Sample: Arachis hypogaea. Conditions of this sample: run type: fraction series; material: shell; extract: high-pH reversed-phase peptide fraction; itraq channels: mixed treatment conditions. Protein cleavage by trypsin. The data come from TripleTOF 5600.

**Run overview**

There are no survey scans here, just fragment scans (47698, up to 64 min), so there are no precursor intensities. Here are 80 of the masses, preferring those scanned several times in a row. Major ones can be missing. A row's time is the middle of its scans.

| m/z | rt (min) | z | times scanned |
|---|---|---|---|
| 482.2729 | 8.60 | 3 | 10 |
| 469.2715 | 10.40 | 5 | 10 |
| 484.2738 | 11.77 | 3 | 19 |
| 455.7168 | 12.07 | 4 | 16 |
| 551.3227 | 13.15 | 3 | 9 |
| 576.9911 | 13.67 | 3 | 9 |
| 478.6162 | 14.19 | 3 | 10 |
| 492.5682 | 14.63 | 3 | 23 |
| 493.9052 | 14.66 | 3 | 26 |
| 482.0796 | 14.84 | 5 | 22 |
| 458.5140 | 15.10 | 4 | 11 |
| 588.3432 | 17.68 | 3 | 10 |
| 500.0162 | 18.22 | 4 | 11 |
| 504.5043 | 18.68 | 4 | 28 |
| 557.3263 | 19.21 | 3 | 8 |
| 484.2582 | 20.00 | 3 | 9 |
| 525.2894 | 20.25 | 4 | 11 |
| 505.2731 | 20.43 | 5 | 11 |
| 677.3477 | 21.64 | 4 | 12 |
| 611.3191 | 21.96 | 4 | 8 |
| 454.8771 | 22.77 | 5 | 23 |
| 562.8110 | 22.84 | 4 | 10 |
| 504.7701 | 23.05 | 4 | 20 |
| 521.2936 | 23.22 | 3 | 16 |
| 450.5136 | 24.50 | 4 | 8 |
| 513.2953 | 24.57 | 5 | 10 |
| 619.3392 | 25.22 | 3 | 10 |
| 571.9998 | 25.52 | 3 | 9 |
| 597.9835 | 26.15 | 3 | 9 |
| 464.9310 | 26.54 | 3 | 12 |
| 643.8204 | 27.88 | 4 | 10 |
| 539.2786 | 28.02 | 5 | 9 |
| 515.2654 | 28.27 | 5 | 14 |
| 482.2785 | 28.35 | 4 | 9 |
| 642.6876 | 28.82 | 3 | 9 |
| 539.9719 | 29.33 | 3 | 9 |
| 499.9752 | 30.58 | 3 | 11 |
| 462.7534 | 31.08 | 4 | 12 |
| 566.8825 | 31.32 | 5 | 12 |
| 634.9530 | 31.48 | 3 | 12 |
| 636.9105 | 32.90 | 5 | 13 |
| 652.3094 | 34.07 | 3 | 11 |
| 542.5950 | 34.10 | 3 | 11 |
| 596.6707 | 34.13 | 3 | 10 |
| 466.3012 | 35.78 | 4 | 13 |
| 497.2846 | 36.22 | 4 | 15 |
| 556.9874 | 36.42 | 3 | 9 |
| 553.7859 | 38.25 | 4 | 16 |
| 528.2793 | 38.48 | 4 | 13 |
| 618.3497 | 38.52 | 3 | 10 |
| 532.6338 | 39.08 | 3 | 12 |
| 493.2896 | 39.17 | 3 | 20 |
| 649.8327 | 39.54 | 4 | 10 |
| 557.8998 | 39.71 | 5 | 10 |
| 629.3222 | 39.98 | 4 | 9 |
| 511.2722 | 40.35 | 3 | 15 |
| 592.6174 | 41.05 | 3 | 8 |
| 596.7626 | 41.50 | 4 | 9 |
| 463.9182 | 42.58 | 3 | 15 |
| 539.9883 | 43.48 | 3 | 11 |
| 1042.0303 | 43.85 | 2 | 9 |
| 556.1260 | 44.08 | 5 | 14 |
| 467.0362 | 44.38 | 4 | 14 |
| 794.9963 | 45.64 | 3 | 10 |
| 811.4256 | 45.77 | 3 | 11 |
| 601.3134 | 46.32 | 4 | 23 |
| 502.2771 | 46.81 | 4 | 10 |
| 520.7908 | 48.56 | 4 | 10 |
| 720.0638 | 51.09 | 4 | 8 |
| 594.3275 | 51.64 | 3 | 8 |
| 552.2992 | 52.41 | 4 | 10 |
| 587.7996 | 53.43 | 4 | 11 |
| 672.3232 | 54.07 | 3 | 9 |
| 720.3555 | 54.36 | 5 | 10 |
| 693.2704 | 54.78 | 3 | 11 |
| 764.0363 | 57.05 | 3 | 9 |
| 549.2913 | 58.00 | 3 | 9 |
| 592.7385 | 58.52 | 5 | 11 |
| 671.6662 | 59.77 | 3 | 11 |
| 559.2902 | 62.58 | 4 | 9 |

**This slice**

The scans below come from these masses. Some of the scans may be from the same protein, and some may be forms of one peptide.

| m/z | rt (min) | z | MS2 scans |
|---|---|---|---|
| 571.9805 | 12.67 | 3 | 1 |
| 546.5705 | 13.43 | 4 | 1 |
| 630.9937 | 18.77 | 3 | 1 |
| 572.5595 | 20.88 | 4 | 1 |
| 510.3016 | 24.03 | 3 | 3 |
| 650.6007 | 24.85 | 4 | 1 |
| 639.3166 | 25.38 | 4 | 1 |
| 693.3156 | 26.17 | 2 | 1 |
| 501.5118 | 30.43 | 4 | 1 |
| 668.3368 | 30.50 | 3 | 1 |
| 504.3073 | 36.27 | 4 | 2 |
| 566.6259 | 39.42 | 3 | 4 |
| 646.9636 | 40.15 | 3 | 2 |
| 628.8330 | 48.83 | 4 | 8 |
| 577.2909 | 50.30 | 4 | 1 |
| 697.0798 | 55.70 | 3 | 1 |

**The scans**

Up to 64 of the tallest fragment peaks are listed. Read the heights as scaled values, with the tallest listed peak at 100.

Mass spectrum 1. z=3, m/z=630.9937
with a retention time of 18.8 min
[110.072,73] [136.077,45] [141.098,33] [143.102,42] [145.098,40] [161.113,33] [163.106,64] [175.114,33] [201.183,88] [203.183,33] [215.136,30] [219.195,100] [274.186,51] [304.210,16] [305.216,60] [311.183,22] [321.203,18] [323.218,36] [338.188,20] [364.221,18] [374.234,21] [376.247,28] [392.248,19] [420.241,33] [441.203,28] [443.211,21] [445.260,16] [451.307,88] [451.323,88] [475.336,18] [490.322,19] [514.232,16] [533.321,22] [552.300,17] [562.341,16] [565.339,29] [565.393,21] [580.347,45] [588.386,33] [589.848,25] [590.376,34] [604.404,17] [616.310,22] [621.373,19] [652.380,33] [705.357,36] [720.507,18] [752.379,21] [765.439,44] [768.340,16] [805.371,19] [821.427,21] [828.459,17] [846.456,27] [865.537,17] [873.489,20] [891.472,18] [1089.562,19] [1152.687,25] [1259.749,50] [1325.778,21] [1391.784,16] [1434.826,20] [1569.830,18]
Interpretation: (+304.21)-AVLEEHSSMITDVR (prob. 90%) / (+304.21)-DGIDWTEYK(+304.21)R (prob. 5%)
The evidence is split between these peptides.
Assignments (top candidate):
110.072  immonium H
175.114  y1
274.186  y2
305.216  tag ion
376.247  b1
475.336  b2
514.232  y9-H2O++
588.386  b3
821.427  y7
828.459  b5-H2O
846.456  b5

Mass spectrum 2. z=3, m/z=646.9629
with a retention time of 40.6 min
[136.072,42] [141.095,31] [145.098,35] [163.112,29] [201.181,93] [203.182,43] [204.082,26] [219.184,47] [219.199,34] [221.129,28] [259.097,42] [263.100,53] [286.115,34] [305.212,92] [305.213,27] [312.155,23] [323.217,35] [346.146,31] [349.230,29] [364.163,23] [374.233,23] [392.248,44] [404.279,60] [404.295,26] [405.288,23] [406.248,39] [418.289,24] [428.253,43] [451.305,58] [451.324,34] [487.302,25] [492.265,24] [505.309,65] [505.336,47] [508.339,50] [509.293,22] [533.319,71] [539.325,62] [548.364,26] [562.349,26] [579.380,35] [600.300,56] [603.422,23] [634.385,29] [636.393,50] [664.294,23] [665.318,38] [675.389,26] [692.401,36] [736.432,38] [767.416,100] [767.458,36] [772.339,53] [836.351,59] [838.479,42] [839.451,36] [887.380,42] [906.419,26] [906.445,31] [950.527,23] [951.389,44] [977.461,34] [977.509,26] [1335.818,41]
Interpretation: (+304.21)-SIFDAFDGDGDGM(+15.99)LR at M+3 (prob. 99%)
Assignments:
305.213  tag ion
392.248  b1
487.302  b2-H2O
492.265  y4
505.336  b2
634.385  b3-H2O
664.294  y6
767.416  b4
836.351  y8
838.479  b5
887.380  y9-CH4SO
951.389  y9

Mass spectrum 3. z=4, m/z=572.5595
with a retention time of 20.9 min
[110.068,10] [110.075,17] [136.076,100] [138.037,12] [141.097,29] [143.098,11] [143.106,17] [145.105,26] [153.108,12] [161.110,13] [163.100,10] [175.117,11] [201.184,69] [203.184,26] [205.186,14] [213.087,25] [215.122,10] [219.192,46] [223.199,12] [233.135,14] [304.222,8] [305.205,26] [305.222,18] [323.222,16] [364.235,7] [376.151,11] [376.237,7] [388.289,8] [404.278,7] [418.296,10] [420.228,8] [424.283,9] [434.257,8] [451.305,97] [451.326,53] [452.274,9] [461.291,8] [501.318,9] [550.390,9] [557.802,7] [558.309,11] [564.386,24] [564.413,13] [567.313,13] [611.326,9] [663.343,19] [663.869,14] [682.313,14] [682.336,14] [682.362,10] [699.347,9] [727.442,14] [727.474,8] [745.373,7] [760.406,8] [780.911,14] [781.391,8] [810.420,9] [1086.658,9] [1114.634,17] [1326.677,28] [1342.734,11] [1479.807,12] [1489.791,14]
Interpretation: (+304.21)-FDDK(+304.21)PDYAYLK(+304.21) (prob. 99%)
Assignments:
136.076  immonium Y
364.235  y3++
376.151  PDY internal
424.283  a1
451.326  y1
452.274  b1
557.802  b4++
564.413  y2
567.313  b2
663.869  b6++
682.336  b3
727.474  y3
745.373  b7++
760.406  DDK(+304.21)P internal
780.911  b8++
1114.634  b4
1326.677  b6
1489.791  b7

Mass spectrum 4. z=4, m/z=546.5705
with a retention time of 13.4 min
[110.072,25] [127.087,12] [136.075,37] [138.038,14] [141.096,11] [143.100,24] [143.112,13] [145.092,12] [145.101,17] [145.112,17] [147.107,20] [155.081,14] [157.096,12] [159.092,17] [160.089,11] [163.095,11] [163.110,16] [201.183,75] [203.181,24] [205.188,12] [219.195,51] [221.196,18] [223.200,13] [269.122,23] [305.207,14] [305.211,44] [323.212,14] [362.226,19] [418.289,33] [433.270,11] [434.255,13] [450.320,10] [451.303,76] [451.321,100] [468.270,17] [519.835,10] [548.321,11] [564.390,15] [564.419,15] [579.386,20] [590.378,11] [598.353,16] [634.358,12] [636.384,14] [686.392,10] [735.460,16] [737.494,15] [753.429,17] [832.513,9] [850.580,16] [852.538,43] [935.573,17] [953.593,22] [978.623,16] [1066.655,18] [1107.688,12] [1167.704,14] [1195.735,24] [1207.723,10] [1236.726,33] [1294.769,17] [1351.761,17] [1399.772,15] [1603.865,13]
Interpretation: (+304.21)-K(+304.21)DTIEVGPGNLK(+304.21) (prob. 99%)
Assignments:
269.122  PGN internal
305.211  tag ion
451.321  y1
468.270  b3-H2O++
564.390  y2
598.353  b5++
735.460  y4
737.494  b1
753.429  b9++
832.513  y5
852.538  b2
935.573  b3-H2O
953.593  b3
1066.655  b4
1167.704  a5
1195.735  b5
1294.769  b6
1351.761  b7

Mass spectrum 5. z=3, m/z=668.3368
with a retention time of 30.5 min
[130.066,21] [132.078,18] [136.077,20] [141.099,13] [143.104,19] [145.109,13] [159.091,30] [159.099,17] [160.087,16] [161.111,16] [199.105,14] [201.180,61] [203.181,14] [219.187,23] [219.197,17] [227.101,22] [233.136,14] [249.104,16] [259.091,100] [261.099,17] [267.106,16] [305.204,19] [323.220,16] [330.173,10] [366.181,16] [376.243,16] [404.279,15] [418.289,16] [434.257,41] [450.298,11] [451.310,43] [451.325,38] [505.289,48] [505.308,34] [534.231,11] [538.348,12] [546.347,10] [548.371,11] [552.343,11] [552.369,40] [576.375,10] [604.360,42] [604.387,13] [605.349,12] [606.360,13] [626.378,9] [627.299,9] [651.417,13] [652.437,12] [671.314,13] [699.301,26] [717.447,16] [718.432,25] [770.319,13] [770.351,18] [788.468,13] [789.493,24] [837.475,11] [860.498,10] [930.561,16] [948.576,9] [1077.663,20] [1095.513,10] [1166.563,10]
Interpretation: EHVEGFAPEVAWVTK(+304.21) (prob. 99%)
Assignments:
159.091  immonium W
249.104  b2-H2O
267.106  b2
366.181  b3
451.325  y1
534.231  b5-H2O
552.369  y2
651.417  y3
671.314  a6
699.301  b6
770.351  b7
860.498  y13-NH3++
1095.513  b10
1166.563  b11

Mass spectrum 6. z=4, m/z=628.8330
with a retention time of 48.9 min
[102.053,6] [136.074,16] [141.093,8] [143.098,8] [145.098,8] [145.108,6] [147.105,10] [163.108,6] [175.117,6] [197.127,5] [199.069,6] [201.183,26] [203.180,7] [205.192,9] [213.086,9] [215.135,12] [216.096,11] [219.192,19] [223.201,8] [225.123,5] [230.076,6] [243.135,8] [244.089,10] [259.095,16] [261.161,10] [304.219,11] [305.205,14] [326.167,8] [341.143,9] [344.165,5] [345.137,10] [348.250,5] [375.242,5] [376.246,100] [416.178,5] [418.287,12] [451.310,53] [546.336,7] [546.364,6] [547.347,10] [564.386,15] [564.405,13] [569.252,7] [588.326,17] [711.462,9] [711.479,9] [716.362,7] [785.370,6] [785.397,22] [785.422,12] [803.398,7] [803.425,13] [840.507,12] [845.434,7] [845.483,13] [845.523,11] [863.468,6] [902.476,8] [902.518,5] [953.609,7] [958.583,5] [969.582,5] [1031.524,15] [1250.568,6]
Interpretation: (+304.21)-APDQSVELTNEAIEFLK(+304.21) (prob. 99%)
Assignments:
102.053  immonium E
341.143  PDQ internal
345.137  TNE internal
348.250  a1
376.246  b1
416.178  TNEA internal
451.310  y1
564.405  y2
588.326  b3
711.479  y3
716.362  b4
785.397  b5-H2O
803.425  b5
840.507  y4
902.476  b6
953.609  y5
1031.524  b7

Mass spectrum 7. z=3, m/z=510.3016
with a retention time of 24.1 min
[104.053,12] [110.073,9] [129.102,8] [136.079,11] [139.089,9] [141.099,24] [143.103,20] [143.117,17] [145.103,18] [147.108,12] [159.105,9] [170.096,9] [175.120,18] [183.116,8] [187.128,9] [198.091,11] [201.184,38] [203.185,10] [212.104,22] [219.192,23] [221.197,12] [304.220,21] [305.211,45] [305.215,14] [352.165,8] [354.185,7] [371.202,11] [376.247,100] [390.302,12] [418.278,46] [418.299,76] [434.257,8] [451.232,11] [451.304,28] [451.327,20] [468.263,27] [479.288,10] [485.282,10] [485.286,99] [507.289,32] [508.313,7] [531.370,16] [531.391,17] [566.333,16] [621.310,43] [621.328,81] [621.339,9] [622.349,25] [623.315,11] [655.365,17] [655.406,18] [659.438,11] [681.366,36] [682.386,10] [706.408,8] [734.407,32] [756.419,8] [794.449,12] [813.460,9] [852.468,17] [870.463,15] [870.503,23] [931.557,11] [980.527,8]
Interpretation: (+304.21)-ILQGGTGIPNVR (prob. 99%)
Assignments:
175.120  y1
305.215  tag ion
371.202  y3-NH3
390.302  a1
418.299  b1
468.263  y4-NH3
485.282  y4
531.391  b2
655.406  y6
659.438  b3
756.419  y7
813.460  y8
852.468  y9-H2O
870.463  y9
931.557  b7
980.527  y10-H2O

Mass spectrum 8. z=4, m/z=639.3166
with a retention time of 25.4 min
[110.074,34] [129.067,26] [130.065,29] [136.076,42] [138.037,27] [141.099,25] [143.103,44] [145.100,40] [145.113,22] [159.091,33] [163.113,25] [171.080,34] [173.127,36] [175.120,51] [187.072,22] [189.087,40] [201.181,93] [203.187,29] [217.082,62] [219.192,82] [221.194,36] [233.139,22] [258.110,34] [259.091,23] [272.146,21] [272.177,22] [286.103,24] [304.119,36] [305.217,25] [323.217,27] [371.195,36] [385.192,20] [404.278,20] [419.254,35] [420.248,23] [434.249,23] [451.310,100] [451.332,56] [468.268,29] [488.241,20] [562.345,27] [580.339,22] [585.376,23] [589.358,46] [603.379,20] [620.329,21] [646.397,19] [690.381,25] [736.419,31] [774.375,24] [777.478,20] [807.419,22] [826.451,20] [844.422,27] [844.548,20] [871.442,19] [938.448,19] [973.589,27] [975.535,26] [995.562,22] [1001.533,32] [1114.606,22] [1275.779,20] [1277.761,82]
Interpretation: TDSLADALAIAQHHDAVSGTEK(+304.21) (prob. 90%)
Assignments:
110.074  immonium H
189.087  a2
217.082  b2
286.103  b3-H2O
304.119  b3
305.217  tag ion
451.310  y1
488.241  b5
562.345  y2-H2O
580.339  y2
995.562  y7

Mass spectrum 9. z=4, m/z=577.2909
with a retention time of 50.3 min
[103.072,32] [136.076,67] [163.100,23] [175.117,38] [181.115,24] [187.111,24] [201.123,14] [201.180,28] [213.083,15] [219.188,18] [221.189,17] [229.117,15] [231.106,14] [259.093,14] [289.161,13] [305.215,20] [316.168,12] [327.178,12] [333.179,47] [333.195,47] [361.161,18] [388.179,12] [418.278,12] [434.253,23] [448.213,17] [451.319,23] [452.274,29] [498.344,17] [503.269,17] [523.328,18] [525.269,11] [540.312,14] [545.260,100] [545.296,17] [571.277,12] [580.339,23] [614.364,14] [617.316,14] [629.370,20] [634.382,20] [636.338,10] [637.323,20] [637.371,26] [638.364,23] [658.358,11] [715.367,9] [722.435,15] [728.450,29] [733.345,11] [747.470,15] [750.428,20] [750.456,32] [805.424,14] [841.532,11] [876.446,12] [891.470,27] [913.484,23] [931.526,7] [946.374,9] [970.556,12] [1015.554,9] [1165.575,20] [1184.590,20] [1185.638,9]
Interpretation: (+304.21)-FAGGLYTTSVEAFIPN(+0.98)TGR (prob. 99%)
Assignments:
136.076  immonium Y
175.117  y1
305.215  tag ion
316.168  y3-NH3
333.195  y3
448.213  y4
452.274  b1
503.269  y9++
523.328  b2
545.260  y5
580.339  b3
637.371  b4
658.358  y6
750.456  b5
805.424  y7
876.446  y8
913.484  b6
1184.590  b9-H2O

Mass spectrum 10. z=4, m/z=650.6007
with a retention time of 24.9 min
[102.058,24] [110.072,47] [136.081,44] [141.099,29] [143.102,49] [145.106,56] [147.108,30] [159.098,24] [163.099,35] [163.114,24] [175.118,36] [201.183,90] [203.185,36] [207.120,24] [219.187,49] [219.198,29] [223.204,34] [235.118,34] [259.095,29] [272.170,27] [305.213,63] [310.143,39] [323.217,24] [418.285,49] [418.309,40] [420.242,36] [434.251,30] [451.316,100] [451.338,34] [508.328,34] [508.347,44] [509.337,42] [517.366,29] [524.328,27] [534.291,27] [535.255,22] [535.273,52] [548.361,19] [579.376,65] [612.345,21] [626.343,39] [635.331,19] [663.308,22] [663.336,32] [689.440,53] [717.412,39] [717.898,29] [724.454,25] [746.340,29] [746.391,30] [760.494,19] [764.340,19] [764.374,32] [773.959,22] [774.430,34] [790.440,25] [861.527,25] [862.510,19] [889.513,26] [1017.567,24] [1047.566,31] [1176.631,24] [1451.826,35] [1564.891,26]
Interpretation: (+304.21)-IVTAAEQPHLSIPETEAGK(+304.21) (prob. 99%)
Assignments:
110.072  immonium H
305.213  tag ion
418.285  b1
451.316  y1
508.347  y2
517.366  b2
579.376  y3
626.343  b9++
689.440  b4
717.412  b11-H2O++
717.898  b11-NH3++
760.494  b5
773.959  b12-H2O++
774.430  b12-NH3++
861.527  a6
889.513  b6
1017.567  b7
1451.826  b11
1564.891  b12

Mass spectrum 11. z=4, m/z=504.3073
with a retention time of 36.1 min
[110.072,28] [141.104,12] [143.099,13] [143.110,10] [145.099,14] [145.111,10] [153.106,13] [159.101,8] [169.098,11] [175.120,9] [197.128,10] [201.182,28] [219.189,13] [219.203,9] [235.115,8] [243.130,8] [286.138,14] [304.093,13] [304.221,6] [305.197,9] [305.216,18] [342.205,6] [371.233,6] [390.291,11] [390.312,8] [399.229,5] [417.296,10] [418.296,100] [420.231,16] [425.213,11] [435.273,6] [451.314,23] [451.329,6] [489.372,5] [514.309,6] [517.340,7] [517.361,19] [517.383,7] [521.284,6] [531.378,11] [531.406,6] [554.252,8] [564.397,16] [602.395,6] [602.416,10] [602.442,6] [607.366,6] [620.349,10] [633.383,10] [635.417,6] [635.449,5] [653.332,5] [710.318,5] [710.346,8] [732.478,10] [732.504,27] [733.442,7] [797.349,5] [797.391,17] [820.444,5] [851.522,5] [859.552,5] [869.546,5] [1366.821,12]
Interpretation: (+304.21)-LVMGDLIVHPALK(+304.21) (prob. 99%)
Assignments:
110.072  immonium H
286.138  GDL internal
304.093  MGD internal
342.205  DLI internal
390.291  a1
418.296  b1
435.273  y5++
451.314  y1
489.372  a2
517.361  b2
564.397  y2
732.478  y4
820.444  b5
869.546  y5
1366.821  y10

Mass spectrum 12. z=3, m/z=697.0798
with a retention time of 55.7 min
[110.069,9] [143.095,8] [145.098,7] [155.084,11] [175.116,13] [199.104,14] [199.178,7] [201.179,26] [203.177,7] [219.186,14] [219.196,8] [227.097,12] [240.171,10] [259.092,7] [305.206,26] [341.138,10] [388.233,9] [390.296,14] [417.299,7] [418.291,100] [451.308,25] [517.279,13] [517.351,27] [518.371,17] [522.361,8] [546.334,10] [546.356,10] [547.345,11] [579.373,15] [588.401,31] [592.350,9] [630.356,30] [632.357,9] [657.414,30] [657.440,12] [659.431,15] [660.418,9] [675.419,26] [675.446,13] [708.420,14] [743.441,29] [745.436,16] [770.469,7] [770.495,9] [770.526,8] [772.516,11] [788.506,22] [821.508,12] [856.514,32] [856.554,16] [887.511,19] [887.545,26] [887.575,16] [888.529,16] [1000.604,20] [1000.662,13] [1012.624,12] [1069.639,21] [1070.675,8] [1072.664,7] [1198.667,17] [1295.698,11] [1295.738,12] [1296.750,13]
Interpretation: (+304.21)-IQLLDLPGIIEGAK(+304.21) at M+1 (prob. 90%)
Assignments:
305.206  tag ion
390.296  a1
418.291  b1
451.308  y1
518.371  a2
522.361  y2
546.356  b2
579.373  y3
592.350  y9-H2O++
659.431  b3
708.420  y4
772.516  b4
821.508  y5
887.545  b5
1000.662  b6
1070.675  y8-H2O

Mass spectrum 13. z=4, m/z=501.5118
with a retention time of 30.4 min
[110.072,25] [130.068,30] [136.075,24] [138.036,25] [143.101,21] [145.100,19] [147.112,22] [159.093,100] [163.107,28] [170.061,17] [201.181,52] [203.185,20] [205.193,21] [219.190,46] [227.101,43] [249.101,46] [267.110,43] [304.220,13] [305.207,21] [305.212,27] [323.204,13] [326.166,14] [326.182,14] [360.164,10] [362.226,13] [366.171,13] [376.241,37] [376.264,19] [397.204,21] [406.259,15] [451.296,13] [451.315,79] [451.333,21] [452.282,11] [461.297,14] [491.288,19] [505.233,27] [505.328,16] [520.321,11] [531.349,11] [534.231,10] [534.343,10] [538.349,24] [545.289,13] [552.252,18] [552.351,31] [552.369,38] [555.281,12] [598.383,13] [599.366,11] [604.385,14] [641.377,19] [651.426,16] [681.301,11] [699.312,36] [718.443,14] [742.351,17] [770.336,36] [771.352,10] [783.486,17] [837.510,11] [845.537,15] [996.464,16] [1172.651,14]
Same neutral mass as scan 5, at another charge and at about the same time. Recurring here: scan 5's b2, b3, b6, b7, y1, y2 and y3.
Interpretation: EHVEGFAPEVAWVTK(+304.21) (prob. 99%)
Assignments:
110.072  immonium H
159.093  immonium W
249.101  b2-H2O
267.110  b2
305.212  tag ion
326.166  PEV internal
366.171  b3
397.204  APEV internal
451.315  y1
534.231  b5-H2O
534.343  y2-H2O
552.252  b5
552.369  y2
651.426  y3
681.301  b6-H2O
699.312  b6
742.351  a7
770.336  b7
771.352  b7 13C
837.510  y4
996.464  b9

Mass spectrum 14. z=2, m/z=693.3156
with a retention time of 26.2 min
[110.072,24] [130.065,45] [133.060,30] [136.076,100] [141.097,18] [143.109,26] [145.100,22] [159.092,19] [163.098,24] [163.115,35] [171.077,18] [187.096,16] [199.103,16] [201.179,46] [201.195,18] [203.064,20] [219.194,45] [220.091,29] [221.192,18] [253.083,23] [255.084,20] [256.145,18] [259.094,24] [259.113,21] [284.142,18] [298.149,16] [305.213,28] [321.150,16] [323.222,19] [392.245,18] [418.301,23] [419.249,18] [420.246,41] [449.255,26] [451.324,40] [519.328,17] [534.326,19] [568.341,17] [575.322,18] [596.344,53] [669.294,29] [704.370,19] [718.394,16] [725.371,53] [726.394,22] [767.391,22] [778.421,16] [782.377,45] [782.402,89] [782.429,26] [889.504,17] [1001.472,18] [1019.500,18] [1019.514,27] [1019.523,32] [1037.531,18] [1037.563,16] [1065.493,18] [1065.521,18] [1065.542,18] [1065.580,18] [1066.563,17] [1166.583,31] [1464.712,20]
Interpretation: not identified

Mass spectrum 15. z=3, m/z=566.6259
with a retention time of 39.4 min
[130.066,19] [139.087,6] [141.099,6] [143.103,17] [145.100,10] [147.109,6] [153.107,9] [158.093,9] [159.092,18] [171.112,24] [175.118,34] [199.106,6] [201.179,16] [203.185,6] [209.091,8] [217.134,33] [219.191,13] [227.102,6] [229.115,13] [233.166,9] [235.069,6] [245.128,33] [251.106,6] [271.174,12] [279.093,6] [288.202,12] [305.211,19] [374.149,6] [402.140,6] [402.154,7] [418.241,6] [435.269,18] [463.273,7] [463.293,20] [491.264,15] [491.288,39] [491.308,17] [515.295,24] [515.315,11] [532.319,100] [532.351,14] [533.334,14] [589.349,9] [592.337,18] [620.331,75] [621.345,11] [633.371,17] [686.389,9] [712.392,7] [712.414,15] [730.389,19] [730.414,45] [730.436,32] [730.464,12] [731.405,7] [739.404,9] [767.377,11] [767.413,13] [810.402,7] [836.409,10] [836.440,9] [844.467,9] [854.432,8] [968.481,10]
Interpretation: (+304.21)-WEFSNPTPFIR (prob. 99%)
Assignments:
158.093  y1-NH3
159.092  immonium W
171.112  PT-CO internal
175.118  y1
199.106  PT internal
217.134  PF-CO internal
245.128  PF internal
271.174  y2-NH3
288.202  y2
305.211  tag ion
418.241  y3-NH3
435.269  y3
463.293  a1
491.288  b1
515.295  y4-NH3
532.319  y4
592.337  a2
620.331  b2
621.345  b2 13C
633.371  y5
712.414  y6-H2O
730.414  y6
731.405  y6 13C
739.404  a3
767.413  b3
836.409  b4-H2O
844.467  y7
854.432  b4
968.481  b5

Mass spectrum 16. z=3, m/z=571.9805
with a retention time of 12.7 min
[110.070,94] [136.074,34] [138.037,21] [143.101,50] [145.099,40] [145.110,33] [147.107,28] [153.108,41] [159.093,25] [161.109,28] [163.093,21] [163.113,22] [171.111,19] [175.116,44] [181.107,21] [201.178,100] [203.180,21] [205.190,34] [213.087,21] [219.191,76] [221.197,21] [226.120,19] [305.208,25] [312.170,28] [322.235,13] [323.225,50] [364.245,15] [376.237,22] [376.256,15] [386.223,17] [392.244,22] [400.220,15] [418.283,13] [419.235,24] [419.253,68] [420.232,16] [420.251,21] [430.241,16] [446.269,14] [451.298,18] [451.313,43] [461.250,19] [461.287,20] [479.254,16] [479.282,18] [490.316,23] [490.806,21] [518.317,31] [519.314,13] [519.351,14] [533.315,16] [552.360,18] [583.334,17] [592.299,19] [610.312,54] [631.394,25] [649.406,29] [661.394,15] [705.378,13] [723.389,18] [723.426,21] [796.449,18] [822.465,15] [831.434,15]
Interpretation: (+304.21)-SSMLVQDPTK(+304.21) (prob. 95%)
Assignments:
305.208  tag ion
364.245  a1
392.244  b1
451.313  y1
461.250  b2-H2O
479.282  b2
552.360  y2
592.299  b3-H2O
610.312  b3
631.394  y3-H2O
649.406  y3
705.378  b4-H2O
723.389  b4
822.465  b5

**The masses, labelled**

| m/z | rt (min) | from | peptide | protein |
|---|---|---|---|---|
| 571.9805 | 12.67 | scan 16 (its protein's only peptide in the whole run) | (+304.21)-SSMLVQDPTK(+304.21) | UBX domain-containing protein (A0A444YE37) (rests on one peptide) |
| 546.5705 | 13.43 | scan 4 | (+304.21)-K(+304.21)DTIEVGPGNLK(+304.21) | Alpha-mannosidase (A0A444XWI3) |
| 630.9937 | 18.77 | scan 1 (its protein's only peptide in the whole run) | (+304.21)-AVLEEHSSMITDVR | Transcriptional corepressor LEUNIG (A0A445C0P2) (rests on one peptide) |
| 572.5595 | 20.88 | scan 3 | (+304.21)-FDDK(+304.21)PDYAYLK(+304.21) | non-specific serine/threonine protein kinase (A0A445BNT9) |
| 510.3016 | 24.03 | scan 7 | (+304.21)-ILQGGTGIPNVR | a variant or close relative of non-specific serine/threonine protein kinase (A0A445BNT9) |
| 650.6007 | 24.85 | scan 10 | (+304.21)-IVTAAEQPHLSIPETEAGK(+304.21) | Mitochondrial Rho GTPase (A0A6B9V6X6) |
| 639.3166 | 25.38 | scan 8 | TDSLADALAIAQHHDAVSGTEK(+304.21) | Alpha-mannosidase (A0A444XWI3) |
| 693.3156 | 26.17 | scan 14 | not assigned | - |
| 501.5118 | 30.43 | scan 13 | EHVEGFAPEVAWVTK(+304.21) | proline--tRNA ligase (A0A445CMW9) |
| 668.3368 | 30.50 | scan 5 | EHVEGFAPEVAWVTK(+304.21) | proline--tRNA ligase (A0A445CMW9) |
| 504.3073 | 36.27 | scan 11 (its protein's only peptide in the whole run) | (+304.21)-LVMGDLIVHPALK(+304.21) | Uncharacterized protein (A0A445CSF7) (rests on one peptide) |
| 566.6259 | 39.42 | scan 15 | (+304.21)-WEFSNPTPFIR | proline--tRNA ligase (A0A445CMW9) |
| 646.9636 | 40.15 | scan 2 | (+304.21)-SIFDAFDGDGDGM(+15.99)LR at M+3 | Mitochondrial Rho GTPase (A0A6B9V6X6) |
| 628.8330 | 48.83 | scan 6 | (+304.21)-APDQSVELTNEAIEFLK(+304.21) | Mitochondrial Rho GTPase (A0A6B9V6X6) |
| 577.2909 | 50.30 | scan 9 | (+304.21)-FAGGLYTTSVEAFIPN(+0.98)TGR | proline--tRNA ligase (A0A445CMW9) |
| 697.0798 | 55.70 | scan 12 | (+304.21)-IQLLDLPGIIEGAK(+304.21) at M+1 | Developmentally-regulated G-protein (A0A445B5L1) |

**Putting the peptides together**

- Scans 2, 6 and 10: 3 peptides of Mitochondrial Rho GTPase (DS421_19g652850, A0A6B9V6X6). These scans cover residues 306-337 and 587-605 of its 671 residues.
- Scans 3 and 7: 2 peptides of non-specific serine/threonine protein kinase (Ahy_A09g046053, A0A445BNT9) or of its close relatives.
- Scans 4 and 8: 2 peptides of Alpha-mannosidase (Ahy_B08g089041, A0A444XWI3). These scans cover residues 446-467 and 640-651 of its 1055 residues.
- Scans 5, 9, 13 and 15: 3 peptides of proline--tRNA ligase (Ahy_A06g027203, A0A445CMW9). These scans cover residues 105-119, 166-176 and 229-247 of its 510 residues.